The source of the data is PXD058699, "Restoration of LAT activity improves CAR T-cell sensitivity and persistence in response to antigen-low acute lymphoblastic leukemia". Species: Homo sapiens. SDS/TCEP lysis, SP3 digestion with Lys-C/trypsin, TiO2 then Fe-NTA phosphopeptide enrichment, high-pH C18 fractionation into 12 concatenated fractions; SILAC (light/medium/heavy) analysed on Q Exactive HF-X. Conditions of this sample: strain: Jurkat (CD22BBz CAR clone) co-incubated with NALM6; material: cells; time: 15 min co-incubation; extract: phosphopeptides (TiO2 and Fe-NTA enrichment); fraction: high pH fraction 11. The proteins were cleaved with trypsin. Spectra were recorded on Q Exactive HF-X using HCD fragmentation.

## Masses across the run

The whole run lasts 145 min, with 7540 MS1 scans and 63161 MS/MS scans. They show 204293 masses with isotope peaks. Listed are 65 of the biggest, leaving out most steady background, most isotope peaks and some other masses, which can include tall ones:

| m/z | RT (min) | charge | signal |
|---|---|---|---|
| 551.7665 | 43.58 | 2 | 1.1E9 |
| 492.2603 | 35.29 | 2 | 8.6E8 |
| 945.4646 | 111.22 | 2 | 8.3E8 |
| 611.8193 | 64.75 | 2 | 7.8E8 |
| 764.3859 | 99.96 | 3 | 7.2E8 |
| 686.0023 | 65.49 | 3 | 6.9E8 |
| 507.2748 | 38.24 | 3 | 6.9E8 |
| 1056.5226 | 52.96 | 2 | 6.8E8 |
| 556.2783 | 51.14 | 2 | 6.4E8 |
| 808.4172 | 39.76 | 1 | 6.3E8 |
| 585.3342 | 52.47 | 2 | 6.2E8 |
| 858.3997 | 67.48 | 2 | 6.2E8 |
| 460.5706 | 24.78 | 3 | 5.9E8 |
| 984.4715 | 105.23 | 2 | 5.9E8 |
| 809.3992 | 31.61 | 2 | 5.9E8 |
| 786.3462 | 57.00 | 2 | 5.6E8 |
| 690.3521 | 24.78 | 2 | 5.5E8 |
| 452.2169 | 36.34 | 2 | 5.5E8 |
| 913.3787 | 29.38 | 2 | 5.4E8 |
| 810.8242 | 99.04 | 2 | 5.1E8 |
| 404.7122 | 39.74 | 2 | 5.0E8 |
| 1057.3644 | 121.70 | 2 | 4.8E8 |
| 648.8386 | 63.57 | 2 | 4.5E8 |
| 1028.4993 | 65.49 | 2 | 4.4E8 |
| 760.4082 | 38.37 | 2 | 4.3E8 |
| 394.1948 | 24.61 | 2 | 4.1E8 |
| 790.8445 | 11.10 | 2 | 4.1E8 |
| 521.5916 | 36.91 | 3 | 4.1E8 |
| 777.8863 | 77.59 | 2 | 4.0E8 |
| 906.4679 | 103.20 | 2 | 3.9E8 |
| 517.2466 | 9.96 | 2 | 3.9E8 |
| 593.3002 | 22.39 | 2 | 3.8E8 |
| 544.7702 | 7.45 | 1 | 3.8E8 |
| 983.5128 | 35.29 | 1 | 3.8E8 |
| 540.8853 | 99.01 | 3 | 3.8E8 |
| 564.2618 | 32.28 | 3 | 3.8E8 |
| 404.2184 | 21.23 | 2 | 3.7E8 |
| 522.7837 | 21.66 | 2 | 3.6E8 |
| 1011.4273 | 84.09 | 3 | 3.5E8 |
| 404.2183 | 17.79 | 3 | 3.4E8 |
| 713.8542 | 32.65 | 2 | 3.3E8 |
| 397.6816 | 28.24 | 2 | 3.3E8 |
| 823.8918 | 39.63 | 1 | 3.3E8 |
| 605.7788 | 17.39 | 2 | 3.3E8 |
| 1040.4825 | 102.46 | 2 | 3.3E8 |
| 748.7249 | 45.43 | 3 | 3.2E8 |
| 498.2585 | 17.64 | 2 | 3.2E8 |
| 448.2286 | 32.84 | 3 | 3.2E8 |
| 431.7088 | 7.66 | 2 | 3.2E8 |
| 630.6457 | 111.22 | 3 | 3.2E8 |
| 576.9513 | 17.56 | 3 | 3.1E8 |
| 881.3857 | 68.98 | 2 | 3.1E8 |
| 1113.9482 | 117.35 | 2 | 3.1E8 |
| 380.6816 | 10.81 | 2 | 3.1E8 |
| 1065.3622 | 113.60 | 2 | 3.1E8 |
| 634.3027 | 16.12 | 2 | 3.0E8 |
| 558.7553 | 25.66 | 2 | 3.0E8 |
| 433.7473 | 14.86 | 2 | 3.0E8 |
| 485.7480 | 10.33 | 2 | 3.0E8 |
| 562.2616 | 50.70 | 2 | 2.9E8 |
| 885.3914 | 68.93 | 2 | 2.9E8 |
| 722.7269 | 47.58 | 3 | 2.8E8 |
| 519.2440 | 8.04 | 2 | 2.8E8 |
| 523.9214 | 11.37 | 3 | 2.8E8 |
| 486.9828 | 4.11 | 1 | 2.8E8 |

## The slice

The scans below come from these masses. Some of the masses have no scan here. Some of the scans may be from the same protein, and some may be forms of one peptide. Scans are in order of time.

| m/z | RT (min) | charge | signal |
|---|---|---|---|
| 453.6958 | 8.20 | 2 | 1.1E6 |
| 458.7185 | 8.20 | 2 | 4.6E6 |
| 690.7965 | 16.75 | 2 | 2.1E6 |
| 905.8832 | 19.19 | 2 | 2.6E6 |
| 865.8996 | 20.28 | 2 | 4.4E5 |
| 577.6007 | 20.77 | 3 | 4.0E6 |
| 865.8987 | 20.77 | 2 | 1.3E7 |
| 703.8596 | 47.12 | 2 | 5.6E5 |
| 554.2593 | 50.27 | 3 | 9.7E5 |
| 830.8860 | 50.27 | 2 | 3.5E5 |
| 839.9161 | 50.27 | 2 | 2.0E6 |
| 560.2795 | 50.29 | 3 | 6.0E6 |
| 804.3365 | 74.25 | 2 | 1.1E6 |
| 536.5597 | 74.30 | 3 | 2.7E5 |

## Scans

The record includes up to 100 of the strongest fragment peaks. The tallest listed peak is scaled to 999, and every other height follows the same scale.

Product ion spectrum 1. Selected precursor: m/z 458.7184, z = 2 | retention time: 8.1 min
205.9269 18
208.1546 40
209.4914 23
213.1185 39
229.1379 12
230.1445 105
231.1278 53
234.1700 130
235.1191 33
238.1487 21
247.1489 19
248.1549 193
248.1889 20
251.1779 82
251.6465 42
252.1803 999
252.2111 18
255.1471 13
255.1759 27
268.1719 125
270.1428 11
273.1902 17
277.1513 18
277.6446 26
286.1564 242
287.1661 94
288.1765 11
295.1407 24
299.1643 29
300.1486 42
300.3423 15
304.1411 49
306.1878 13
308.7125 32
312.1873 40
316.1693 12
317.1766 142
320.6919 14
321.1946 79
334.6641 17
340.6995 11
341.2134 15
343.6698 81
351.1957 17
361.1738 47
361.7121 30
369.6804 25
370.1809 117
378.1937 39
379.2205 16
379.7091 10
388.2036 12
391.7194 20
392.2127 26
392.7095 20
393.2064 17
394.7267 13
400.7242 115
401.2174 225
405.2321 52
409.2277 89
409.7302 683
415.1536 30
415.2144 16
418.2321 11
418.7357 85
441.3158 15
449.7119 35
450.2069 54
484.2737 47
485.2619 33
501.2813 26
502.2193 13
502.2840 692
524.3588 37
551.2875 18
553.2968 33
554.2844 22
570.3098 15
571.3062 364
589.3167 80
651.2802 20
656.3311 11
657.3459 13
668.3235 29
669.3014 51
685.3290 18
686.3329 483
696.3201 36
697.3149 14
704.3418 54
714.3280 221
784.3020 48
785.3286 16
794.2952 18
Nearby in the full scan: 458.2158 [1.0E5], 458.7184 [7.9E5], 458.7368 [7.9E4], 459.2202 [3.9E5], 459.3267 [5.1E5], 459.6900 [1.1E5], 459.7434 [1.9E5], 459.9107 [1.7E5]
Interpretation: K[Label:2H(4)]DS[Phospho]PHSR[Label:13C(6)] (prob. 99%)
From: Periphilin-1 (PPHLN1, Q8NEY8)
Ion assignments: 230.1445 [b2-H2O] | 231.1278 [b2-NH3] | 235.1191 [int. PH] | 248.1549 [b2] | 251.6465 [y4(2+)] | 268.1719 [y2] | 286.1564 [y5-H3PO4(2+)] | 317.1766 [b3-H3PO4] | 343.6698 [y6-H3PO4(2+)] | 388.2036 [y3-NH3] | 405.2321 [y3] | 409.7302 [parent-H3PO4(2+)] | 415.1536 [b3] | 449.7119 [parent-H2O(2+)] | 450.2069 [parent-NH3(2+)] | 484.2737 [y4-H2O] | 485.2619 [y4-NH3] | 502.2840 [y4] | 551.2875 [b5-H3PO4] | 571.3062 [y5-H3PO4] | 686.3329 [y6-H3PO4]

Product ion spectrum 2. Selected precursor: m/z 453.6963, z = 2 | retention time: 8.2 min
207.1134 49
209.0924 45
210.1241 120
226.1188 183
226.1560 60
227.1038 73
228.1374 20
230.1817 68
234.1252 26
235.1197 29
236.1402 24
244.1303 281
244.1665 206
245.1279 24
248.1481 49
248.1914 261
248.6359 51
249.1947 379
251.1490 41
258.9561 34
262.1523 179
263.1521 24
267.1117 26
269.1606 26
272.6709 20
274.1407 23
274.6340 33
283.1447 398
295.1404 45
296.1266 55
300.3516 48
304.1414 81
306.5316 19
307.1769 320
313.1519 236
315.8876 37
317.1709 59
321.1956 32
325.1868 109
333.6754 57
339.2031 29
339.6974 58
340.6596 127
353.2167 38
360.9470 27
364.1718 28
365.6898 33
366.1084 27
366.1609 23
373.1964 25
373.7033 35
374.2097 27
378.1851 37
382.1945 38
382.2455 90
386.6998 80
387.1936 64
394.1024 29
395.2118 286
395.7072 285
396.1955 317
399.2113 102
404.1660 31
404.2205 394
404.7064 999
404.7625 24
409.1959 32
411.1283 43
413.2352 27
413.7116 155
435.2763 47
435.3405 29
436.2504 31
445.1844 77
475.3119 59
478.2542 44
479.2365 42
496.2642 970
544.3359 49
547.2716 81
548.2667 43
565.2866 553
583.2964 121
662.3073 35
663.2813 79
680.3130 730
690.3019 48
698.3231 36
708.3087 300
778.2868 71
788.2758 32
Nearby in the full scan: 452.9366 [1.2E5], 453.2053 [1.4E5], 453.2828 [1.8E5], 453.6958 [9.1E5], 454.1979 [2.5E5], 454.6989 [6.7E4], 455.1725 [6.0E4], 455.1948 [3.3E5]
Interpretation: KDS[Phospho]PHSR (prob. 99%)
From: Periphilin-1 (PPHLN1, Q8NEY8)
Ion assignments: 226.1188 [b2-H2O] | 227.1038 [b2-NH3] | 235.1197 [int. PH] | 244.1303 [b2] | 245.1279 [y2-NH3] | 248.6359 [y4(2+)] | 262.1523 [y2] | 283.1447 [y5-H3PO4(2+)] | 313.1519 [b3-H3PO4] | 340.6596 [y6-H3PO4(2+)] | 394.1024 [b3-NH3] | 399.2113 [y3] | 404.7064 [parent-H3PO4(2+)] | 411.1283 [b3] | 445.1844 [parent-NH3(2+)] | 478.2542 [y4-H2O] | 479.2365 [y4-NH3] | 496.2642 [y4] | 565.2866 [y5-H3PO4] | 680.3130 [y6-H3PO4] | 778.2868 [y6]

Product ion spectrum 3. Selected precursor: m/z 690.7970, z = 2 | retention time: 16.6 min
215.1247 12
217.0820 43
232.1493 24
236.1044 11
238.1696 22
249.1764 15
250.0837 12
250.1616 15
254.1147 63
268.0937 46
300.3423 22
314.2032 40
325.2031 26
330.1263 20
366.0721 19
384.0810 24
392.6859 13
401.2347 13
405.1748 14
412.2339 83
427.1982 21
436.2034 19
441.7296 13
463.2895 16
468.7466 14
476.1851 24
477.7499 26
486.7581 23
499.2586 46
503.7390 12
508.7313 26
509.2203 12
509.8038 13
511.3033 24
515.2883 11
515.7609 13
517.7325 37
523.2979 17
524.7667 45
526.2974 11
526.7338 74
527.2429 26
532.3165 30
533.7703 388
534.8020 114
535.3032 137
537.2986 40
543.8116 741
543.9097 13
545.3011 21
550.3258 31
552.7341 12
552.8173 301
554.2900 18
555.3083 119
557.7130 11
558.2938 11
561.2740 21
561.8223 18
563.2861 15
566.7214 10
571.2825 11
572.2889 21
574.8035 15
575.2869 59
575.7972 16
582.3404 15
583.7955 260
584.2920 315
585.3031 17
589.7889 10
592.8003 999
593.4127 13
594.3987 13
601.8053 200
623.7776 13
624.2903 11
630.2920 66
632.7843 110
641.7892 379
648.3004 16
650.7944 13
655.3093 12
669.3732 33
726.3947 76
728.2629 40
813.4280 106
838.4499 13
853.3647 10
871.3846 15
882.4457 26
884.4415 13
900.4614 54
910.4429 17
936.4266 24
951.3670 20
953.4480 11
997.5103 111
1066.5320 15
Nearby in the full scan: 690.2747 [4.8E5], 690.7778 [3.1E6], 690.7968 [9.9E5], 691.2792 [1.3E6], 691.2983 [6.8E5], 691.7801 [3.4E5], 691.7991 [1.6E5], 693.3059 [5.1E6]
Interpretation: DTS[Phospho]PSSGSAVSSSK[Label:2H(4)] (prob. 99%)
From: Periphilin-1 (PPHLN1, Q8NEY8)
Ion assignments: 217.0820 [b2] | 238.1696 [y2] | 325.2031 [y3] | 366.0721 [b3-H2O] | 384.0810 [b3] | 412.2339 [y4] | 441.7296 [y10-H2O(2+)] | 499.2586 [y11(2+)] | 511.3033 [y5] | 533.7703 [y12-H3PO4(2+)] | 582.3404 [y6] | 584.2920 [y13-H3PO4(2+)] | 669.3732 [y7] | 726.3947 [y8] | 813.4280 [y9] | 871.3846 [b10-H3PO4] | 882.4457 [y10-H2O] | 900.4614 [y10] | 997.5103 [y11] | 1066.5320 [y12-H3PO4]

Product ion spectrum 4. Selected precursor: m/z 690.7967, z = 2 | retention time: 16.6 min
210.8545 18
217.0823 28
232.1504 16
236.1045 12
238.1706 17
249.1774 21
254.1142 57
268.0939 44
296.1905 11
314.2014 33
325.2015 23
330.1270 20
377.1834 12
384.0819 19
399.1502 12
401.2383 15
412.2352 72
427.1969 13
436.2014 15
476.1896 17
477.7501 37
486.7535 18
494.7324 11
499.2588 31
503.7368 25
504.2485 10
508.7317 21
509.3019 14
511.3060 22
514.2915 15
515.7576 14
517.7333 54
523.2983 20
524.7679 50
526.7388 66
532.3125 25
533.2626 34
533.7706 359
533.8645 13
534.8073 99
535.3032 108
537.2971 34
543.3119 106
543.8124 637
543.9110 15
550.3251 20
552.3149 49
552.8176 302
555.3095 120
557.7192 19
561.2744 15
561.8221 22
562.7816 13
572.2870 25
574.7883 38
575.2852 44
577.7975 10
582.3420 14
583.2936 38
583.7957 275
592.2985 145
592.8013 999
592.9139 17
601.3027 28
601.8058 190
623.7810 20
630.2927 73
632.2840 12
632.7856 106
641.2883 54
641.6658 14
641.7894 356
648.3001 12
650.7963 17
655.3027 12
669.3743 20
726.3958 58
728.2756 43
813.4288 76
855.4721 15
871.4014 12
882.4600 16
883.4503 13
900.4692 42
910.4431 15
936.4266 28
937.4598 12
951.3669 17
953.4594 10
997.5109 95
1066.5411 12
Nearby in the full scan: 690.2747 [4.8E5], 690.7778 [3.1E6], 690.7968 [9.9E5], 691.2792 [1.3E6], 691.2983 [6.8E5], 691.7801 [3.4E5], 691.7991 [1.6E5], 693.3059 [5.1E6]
Same precursor as scan 3 and at about the same time. Shared peaks include that scan's y4, y5, y6, y7, y8, y9, y11 and y11(2+).
Interpretation: DTS[Phospho]PSSGSAVSSSK[Label:2H(4)] (prob. 98%)
From: Periphilin-1 (PPHLN1, Q8NEY8)
Ion assignments: 217.0823 [b2] | 238.1706 [y2] | 325.2015 [y3] | 384.0819 [b3] | 412.2352 [y4] | 499.2588 [y11(2+)] | 511.3060 [y5] | 533.7706 [y12-H3PO4(2+)] | 582.3420 [y6] | 669.3743 [y7] | 726.3958 [y8] | 813.4288 [y9] | 997.5109 [y11] | 1066.5411 [y12-H3PO4]

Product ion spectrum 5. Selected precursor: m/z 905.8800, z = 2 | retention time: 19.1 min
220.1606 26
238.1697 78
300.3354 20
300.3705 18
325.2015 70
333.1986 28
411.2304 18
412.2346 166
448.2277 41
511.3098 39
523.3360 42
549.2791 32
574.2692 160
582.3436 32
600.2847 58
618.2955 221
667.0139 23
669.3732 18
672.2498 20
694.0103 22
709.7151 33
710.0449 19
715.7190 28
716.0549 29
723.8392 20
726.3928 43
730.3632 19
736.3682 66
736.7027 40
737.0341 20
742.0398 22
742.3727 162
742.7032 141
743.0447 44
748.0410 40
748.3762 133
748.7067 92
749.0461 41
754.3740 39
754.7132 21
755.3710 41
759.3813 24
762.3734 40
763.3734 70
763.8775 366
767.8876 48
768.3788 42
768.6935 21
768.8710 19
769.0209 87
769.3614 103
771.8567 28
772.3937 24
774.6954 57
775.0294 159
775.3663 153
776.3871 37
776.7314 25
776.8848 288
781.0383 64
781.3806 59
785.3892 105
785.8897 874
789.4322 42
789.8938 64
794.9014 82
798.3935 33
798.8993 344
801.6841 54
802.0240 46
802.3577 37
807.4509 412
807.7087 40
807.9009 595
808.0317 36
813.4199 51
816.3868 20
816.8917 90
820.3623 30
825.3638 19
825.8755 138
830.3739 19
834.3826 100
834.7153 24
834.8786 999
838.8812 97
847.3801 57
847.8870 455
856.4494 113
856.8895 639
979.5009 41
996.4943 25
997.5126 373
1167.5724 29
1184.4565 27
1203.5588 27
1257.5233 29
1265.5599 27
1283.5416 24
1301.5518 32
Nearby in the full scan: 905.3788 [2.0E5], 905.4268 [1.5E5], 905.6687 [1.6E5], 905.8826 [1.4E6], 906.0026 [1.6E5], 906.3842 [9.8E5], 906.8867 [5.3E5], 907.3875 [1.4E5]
Relative to scan 3, the neutral mass is about 430.17 Da heavier. Shared peaks include scan 3's y3, y4, y5, y6, y7, y8, y9 and y11.
Interpretation: T[Phospho]SR[Label:13C(6)]DTS[Phospho]PSSGSAVSSSK[Label:2H(4)] (prob. 80%) or TS[Phospho]R[Label:13C(6)]DTS[Phospho]PSSGSAVSSSK[Label:2H(4)] (prob. 15%)
Same sequence; the site is what is uncertain.
From: Periphilin-1 (PPHLN1, Q8NEY8)
Ion assignments for the leading candidate: 220.1606 [y2-H2O] | 238.1697 [y2] | 325.2015 [y3] | 333.1986 [b3-H3PO4] | 412.2346 [y4] | 448.2277 [b4-H3PO4] | 511.3098 [y5] | 549.2791 [b5-H3PO4] | 582.3436 [y6] | 669.3732 [y7] | 726.3928 [y8] | 771.8567 [y15(2+)] | 813.4199 [y9] | 856.8895 [parent-H3PO4(2+)] | 979.5009 [y11-H2O] | 997.5126 [y11] | 1167.5724 [y13-H3PO4] | 1265.5599 [y13] | 1301.5518 [b13-H3PO4]

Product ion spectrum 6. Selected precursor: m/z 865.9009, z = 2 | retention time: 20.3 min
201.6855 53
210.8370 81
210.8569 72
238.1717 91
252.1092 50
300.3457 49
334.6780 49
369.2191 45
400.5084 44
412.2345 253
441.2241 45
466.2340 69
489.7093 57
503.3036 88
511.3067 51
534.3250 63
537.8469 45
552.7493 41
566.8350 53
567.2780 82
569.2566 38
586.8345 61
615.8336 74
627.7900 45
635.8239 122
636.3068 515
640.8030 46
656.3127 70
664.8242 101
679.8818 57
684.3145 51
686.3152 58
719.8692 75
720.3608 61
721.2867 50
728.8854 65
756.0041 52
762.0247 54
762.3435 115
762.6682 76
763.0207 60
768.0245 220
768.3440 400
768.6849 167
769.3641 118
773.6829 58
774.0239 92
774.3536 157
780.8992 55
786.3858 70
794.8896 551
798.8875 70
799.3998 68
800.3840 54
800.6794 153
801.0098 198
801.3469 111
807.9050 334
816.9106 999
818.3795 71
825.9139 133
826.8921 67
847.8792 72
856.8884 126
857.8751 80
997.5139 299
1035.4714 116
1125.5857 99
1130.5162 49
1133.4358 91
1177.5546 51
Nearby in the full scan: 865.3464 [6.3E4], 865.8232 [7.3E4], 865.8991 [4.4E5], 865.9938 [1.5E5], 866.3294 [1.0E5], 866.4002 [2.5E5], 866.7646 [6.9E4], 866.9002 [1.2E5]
Compared with scan 3, the neutral mass is about 350.21 Da heavier. Recurring here: that scan's y2, y4, y5 and y11. Moved by the same mass: scan 3's b2 to 567.2780 (b5 here).
Interpretation: TSR[Label:13C(6)]DTS[Phospho]PSSGSAVSSSK[Label:2H(4)] (prob. 70%)
From: Periphilin-1 (PPHLN1, Q8NEY8), if the peptide is right
Ion assignments: 238.1717 [y2] | 412.2345 [y4] | 466.2340 [b4] | 511.3067 [y5] | 567.2780 [b5] | 636.3068 [b6-H3PO4] | 816.9106 [parent-H3PO4(2+)] | 856.8884 [parent-H2O(2+)] | 997.5139 [y11]

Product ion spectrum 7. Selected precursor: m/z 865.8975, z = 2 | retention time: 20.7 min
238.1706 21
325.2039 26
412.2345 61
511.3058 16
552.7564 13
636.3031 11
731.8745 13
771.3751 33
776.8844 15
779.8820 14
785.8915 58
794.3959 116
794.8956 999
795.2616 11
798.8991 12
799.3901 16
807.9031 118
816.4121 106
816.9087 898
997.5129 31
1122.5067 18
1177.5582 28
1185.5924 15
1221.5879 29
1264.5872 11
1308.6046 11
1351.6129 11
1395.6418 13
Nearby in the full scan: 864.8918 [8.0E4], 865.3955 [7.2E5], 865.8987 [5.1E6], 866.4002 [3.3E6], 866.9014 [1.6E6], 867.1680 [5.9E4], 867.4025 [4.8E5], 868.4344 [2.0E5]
Compared with scan 3, the neutral mass is about 350.20 Da heavier. Recurring here: scan 3's y2, y3, y4, y5 and y11.
Interpretation: TS[Phospho]R[Label:13C(6)]DTSPSSGSAVSSSK[Label:2H(4)] (prob. 50%) or T[Phospho]SR[Label:13C(6)]DTSPSSGSAVSSSK[Label:2H(4)] (prob. 35%)
Same sequence; the site is what is uncertain.
From: Periphilin-1 (PPHLN1, Q8NEY8)
Ion assignments for the leading candidate: 238.1706 [y2] | 325.2039 [y3] | 412.2345 [y4] | 511.3058 [y5] | 636.3031 [b6-H3PO4] | 731.8745 [y15(2+)] | 816.9087 [parent-H3PO4(2+)] | 997.5129 [y11] | 1122.5067 [b12-H3PO4] | 1185.5924 [y13] | 1221.5879 [b13-H3PO4] | 1308.6046 [b14-H3PO4] | 1395.6418 [b15-H3PO4]

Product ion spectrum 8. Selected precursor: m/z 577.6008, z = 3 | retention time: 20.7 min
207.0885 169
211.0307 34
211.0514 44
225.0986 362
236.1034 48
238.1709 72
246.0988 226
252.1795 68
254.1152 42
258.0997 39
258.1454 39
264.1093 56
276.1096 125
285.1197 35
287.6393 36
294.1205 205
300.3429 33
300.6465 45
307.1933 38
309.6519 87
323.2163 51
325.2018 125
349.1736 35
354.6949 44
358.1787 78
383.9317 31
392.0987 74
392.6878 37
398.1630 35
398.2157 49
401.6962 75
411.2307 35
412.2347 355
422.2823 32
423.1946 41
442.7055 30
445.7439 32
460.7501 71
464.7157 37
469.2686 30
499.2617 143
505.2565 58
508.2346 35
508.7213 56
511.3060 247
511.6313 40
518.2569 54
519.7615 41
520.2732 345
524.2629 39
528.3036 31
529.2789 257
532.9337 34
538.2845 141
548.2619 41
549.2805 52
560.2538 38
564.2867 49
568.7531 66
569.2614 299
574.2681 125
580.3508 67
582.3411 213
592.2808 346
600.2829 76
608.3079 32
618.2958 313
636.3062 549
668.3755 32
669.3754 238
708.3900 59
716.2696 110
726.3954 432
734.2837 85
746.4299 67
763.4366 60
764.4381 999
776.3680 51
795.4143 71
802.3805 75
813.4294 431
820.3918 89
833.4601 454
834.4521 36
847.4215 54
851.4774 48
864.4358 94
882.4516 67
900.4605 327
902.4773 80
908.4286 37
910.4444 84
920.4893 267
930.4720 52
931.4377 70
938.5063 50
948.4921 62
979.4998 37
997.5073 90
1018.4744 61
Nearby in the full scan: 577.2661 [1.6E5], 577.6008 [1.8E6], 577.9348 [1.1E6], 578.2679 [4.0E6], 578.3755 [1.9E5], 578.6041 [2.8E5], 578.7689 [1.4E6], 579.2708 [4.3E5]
Interpretation: TSR[Label:13C(6)]DTS[Phospho]PSSGSAVSSSK[Label:2H(4)] (prob. 35%) or TS[Phospho]R[Label:13C(6)]DTSPSSGSAVSSSK[Label:2H(4)] (prob. 25%) or T[Phospho]SR[Label:13C(6)]DTSPSSGSAVSSSK[Label:2H(4)] (prob. 25%) or TSR[Label:13C(6)]DT[Phospho]SPSSGSAVSSSK[Label:2H(4)] (prob. 10%)
Same sequence; the site is what is uncertain.
From: Periphilin-1 (PPHLN1, Q8NEY8)
Ion assignments for the leading candidate: 238.1709 [y2] | 258.1454 [int. SAV] | 307.1933 [y3-H2O] | 323.2163 [a3] | 325.2018 [y3] | 354.6949 [y8-H2O(2+)] | 398.2157 [y9-H2O(2+)] | 412.2347 [y4] | 499.2617 [y11(2+)] | 511.3060 [y5] | 549.2805 [b5-H2O] | 582.3411 [y6] | 636.3062 [b6-H3PO4] | 669.3754 [y7] | 708.3900 [y8-H2O] | 716.2696 [b6-H2O] | 726.3954 [y8] | 734.2837 [b6] | 795.4143 [y9-H2O] | 813.4294 [y9] | 820.3918 [b8-H3PO4] | 882.4516 [y10-H2O] | 900.4605 [y10] | 979.4998 [y11-H2O] | 997.5073 [y11]

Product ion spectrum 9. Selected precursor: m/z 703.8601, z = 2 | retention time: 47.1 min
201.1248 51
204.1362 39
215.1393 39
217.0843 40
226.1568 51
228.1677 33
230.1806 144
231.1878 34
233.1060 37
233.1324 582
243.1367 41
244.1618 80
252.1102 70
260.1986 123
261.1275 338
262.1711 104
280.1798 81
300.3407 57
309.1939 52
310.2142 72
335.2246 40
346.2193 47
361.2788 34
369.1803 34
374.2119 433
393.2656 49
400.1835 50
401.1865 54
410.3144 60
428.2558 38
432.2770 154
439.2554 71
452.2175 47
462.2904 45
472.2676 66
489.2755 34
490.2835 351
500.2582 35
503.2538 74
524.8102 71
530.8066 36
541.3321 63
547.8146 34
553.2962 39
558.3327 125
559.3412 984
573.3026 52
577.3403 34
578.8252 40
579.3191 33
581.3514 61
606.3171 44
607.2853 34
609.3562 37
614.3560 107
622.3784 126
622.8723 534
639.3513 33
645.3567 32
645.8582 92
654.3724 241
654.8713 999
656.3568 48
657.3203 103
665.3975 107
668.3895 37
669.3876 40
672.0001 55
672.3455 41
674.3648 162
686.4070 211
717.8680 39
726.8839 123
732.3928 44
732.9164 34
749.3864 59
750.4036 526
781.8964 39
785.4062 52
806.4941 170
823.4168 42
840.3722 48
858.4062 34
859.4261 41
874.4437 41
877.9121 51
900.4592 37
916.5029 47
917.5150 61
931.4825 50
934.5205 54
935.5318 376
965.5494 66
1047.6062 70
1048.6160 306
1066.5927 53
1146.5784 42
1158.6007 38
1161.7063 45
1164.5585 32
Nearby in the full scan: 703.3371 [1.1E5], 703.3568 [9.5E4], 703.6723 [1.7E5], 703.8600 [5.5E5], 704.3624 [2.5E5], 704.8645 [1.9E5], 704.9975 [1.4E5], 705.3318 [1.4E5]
Interpretation: M[Oxidation]LIEK[Label:2H(4)]DPS[Phospho]LEK[Label:2H(4)] (prob. 99%)
From: Periphilin-1 (PPHLN1, Q8NEY8)
Ion assignments: 215.1393 [int. IE-CO] | 233.1324 [a2] | 243.1367 [int. IE] | 261.1275 [b2] | 262.1711 [y2-H2O] | 280.1798 [y2] | 310.2142 [b3-CH4SO] | 346.2193 [a3] | 374.2119 [b3] | 393.2656 [y3] | 439.2554 [b4-CH4SO] | 462.2904 [y4-H3PO4] | 490.2835 [int. IEK[Label:2H(4)]D] | 503.2538 [b4] | 524.8102 [y9-H3PO4(2+)] | 559.3412 [y5-H3PO4] | 581.3514 [y10-H3PO4(2+)] | 654.8713 [parent-H3PO4(2+)] | 657.3203 [y5] | 674.3648 [y6-H3PO4] | 686.4070 [b6-CH4SO] | 732.3928 [b6-H2O] | 750.4036 [b6] | 806.4941 [y7-H3PO4] | 935.5318 [y8-H3PO4] | 1048.6160 [y9-H3PO4] | 1158.6007 [b10-H3PO4] | 1161.7063 [y10-H3PO4]

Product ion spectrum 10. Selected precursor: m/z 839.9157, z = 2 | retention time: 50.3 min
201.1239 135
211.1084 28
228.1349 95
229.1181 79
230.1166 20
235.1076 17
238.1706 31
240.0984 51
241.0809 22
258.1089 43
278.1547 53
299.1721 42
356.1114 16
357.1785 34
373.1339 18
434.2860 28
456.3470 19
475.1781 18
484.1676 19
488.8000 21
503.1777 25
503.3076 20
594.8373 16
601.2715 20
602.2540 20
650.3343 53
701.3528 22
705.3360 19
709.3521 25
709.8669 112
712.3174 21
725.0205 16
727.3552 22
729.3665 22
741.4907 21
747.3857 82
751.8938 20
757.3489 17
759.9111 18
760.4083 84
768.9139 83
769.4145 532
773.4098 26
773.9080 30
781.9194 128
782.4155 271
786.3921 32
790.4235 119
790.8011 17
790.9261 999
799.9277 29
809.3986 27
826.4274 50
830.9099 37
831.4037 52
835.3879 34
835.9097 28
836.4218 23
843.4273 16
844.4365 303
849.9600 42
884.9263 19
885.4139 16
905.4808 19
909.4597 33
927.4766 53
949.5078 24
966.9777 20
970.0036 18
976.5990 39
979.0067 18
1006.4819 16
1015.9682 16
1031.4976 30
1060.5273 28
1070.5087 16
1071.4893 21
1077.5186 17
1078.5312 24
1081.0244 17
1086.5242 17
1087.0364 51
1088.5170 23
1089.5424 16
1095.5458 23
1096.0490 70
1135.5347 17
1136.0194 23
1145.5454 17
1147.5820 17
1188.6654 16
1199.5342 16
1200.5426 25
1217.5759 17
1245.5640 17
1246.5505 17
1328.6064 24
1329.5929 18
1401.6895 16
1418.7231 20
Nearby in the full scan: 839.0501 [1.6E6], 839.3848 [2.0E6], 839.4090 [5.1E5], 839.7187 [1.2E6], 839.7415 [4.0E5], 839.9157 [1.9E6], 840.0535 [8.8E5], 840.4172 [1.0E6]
Interpretation: unassigned

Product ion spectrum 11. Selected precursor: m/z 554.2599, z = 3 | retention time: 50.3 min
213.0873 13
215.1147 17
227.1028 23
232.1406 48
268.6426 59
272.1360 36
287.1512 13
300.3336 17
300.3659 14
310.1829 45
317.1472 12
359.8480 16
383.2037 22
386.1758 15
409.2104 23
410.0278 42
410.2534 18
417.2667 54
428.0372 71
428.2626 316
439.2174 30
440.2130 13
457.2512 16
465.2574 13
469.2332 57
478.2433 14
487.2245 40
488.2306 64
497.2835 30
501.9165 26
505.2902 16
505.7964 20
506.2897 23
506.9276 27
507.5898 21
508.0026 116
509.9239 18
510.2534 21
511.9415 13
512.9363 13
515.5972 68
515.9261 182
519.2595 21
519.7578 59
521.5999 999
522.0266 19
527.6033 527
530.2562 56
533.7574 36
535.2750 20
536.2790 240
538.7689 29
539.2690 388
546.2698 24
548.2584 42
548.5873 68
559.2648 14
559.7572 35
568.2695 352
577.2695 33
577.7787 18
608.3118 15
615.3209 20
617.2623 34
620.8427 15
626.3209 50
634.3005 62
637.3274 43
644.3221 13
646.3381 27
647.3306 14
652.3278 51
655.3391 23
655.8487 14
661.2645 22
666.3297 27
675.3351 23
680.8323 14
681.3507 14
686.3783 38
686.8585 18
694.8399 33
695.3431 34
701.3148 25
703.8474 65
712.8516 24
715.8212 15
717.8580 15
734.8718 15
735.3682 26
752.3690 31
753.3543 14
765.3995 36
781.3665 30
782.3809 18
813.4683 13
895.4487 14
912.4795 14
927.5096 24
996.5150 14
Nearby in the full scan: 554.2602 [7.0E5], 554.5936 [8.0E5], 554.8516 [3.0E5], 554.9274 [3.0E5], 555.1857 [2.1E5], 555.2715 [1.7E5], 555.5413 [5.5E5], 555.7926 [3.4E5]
Interpretation: RDNTFFRES[Phospho]PVGR (prob. 99%)
From: Periphilin-1 (PPHLN1, Q8NEY8)
Ion assignments: 215.1147 [y2-NH3] | 232.1406 [y2] | 272.1360 [b2] | 386.1758 [b3] | 410.2534 [y4-H2O] | 428.2626 [y4] | 465.2574 [y8-H3PO4(2+)] | 469.2332 [b7(2+)] | 487.2245 [b4] | 497.2835 [y5-H3PO4] | 521.5999 [parent-H3PO4(3+)] | 533.7574 [b8(2+)] | 548.2584 [parent-H2O(3+)] | 548.5873 [parent-NH3(3+)] | 568.2695 [b9-H3PO4(2+)] | 617.2623 [b9(2+)] | 626.3209 [y6-H3PO4] | 634.3005 [b5] | 646.3381 [y11-H3PO4(2+)] | 666.3297 [b11-H3PO4(2+)] | 694.8399 [b12-H3PO4(2+)] | 695.3431 [b12-H3PO4(2+) isotope] | 703.8474 [y12-H3PO4(2+)] | 781.3665 [b6]

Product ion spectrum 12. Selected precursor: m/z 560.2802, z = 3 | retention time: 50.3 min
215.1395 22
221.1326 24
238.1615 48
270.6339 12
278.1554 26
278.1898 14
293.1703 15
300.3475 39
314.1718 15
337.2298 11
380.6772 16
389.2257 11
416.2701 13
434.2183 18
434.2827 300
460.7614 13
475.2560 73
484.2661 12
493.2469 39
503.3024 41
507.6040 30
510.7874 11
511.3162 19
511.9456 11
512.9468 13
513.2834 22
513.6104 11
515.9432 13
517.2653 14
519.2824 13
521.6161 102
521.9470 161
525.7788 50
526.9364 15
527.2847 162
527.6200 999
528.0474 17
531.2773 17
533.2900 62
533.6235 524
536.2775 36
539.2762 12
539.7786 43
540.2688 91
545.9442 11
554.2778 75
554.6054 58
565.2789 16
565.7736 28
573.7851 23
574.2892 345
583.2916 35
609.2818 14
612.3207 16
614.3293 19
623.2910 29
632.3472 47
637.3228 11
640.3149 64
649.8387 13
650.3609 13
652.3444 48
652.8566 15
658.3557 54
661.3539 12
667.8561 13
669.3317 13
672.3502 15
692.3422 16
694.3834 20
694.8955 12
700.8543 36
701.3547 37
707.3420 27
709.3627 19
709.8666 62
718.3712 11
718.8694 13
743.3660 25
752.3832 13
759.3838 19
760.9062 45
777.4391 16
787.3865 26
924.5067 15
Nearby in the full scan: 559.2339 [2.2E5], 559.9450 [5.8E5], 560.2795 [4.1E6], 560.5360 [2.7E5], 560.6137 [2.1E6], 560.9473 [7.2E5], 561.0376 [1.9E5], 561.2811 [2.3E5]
Interpretation: R[Label:13C(6)]DNTFFR[Label:13C(6)]ES[Phospho]PVGR[Label:13C(6)] (prob. 99%)
From: Periphilin-1 (PPHLN1, Q8NEY8)
Ion assignments: 221.1326 [y2-NH3] | 238.1615 [y2] | 278.1554 [b2] | 337.2298 [y3] | 416.2701 [y4-H2O] | 434.2827 [y4] | 475.2560 [b7(2+)] | 493.2469 [b4] | 503.3024 [y5-H3PO4] | 527.6200 [parent-H3PO4(3+)] | 539.7786 [b8(2+)] | 554.2778 [parent-H2O(3+)] | 554.6054 [parent-NH3(3+)] | 574.2892 [b9-H3PO4(2+)] | 612.3207 [a5] | 623.2910 [b5-NH3] | 632.3472 [y6-H3PO4] | 640.3149 [b5] | 672.3502 [b11-H3PO4(2+)] | 692.3422 [y11-H2O(2+)] | 700.8543 [b12-H3PO4(2+)] | 701.3547 [b12-H3PO4(2+) isotope] | 709.8666 [y12-H3PO4(2+)] | 787.3865 [b6]

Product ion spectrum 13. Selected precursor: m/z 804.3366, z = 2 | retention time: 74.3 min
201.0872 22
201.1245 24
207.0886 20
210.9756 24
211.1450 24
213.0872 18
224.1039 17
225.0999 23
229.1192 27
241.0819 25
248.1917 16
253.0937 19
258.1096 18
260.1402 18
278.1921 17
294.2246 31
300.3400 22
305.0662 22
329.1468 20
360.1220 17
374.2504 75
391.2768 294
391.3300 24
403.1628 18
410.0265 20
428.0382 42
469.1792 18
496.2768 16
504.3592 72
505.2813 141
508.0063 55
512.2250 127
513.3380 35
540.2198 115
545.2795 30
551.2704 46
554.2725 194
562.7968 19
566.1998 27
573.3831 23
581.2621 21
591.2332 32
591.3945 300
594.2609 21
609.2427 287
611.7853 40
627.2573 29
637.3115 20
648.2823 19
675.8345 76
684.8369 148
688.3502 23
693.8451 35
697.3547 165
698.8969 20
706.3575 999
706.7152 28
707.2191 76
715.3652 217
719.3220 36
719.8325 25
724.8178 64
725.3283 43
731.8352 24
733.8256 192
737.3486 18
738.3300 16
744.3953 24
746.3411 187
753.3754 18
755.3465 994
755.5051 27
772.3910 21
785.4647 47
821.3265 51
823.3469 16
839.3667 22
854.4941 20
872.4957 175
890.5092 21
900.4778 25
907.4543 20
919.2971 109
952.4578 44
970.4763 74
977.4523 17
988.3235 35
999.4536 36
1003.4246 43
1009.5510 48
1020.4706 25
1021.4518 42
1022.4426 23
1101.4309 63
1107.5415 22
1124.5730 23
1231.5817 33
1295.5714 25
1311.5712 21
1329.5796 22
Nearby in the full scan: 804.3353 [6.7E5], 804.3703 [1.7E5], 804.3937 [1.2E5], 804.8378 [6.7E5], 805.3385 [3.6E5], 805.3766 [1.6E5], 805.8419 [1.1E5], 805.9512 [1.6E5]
Interpretation: AS[Phospho]FDHS[Phospho]PDSLPLR[Label:13C(6)] (prob. 98%)
From: Lysine-specific histone demethylase 2 (KDM1B, Q8NB78)
Ion assignments: 201.1245 [int. SL] | 211.1450 [int. LP] | 213.0872 [int. PD] | 225.0999 [int. DH-CO] | 253.0937 [int. DH] | 294.2246 [y2] | 305.0662 [int. HS[Phospho]] | 374.2504 [y3-NH3] | 391.2768 [y3] | 403.1628 [b4-H3PO4] | 504.3592 [y4] | 505.2813 [y9-H3PO4(2+)] | 540.2198 [b5-H3PO4] | 554.2725 [y9(2+)] | 562.7968 [y10-H3PO4(2+)] | 573.3831 [y5-H2O] | 591.3945 [y5] | 611.7853 [y10(2+)] | 707.2191 [b6-H3PO4] | 719.8325 [y12-H3PO4(2+)] | 755.3465 [parent-H3PO4(2+)] | 785.4647 [y7-H2O] | 872.4957 [y8-H3PO4] | 919.2971 [b8-H3PO4] | 952.4578 [y8-H2O] | 970.4763 [y8] | 1009.5510 [y9-H3PO4] | 1107.5415 [y9] | 1124.5730 [y10-H3PO4]

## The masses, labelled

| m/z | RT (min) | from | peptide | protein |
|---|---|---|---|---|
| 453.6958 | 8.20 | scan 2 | KDS[Phospho]PHSR | PPHLN1 |
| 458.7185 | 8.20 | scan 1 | K[Label:2H(4)]DS[Phospho]PHSR[Label:13C(6)] | PPHLN1 |
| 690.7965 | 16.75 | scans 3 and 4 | DTS[Phospho]PSSGSAVSSSK[Label:2H(4)] | PPHLN1 |
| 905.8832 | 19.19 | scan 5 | T[Phospho]SR[Label:13C(6)]DTS[Phospho]PSSGSAVSSSK[Label:2H(4)] (site uncertain) | PPHLN1 |
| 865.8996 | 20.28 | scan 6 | TSR[Label:13C(6)]DTS[Phospho]PSSGSAVSSSK[Label:2H(4)] (uncertain) | PPHLN1, if the peptide is right |
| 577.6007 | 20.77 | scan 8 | TSR[Label:13C(6)]DTS[Phospho]PSSGSAVSSSK[Label:2H(4)] (site uncertain) | PPHLN1 |
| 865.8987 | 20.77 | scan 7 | TS[Phospho]R[Label:13C(6)]DTSPSSGSAVSSSK[Label:2H(4)] (site uncertain) | PPHLN1 |
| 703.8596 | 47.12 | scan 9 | M[Oxidation]LIEK[Label:2H(4)]DPS[Phospho]LEK[Label:2H(4)] | PPHLN1 |
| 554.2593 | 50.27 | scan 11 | RDNTFFRES[Phospho]PVGR | PPHLN1 |
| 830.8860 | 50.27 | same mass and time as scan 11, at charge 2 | RDNTFFRES[Phospho]PVGR | PPHLN1 |
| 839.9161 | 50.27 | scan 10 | no label | - |
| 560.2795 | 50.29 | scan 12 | R[Label:13C(6)]DNTFFR[Label:13C(6)]ES[Phospho]PVGR[Label:13C(6)] | PPHLN1 |
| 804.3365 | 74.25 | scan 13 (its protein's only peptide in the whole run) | AS[Phospho]FDHS[Phospho]PDSLPLR[Label:13C(6)] | KDM1B (rests on one peptide) |
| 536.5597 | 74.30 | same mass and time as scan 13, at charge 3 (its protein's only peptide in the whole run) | AS[Phospho]FDHS[Phospho]PDSLPLR[Label:13C(6)] | KDM1B (rests on one peptide) |

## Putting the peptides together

- Scans 1, 2, 3, 4, 5, 7, 8, 9, 11 and 12: 5 peptides of Periphilin-1 (PPHLN1, Q8NEY8). These scans cover residues 125-144, 200-216 and 318-328 of its 458 residues. Scan 6 may belong here too.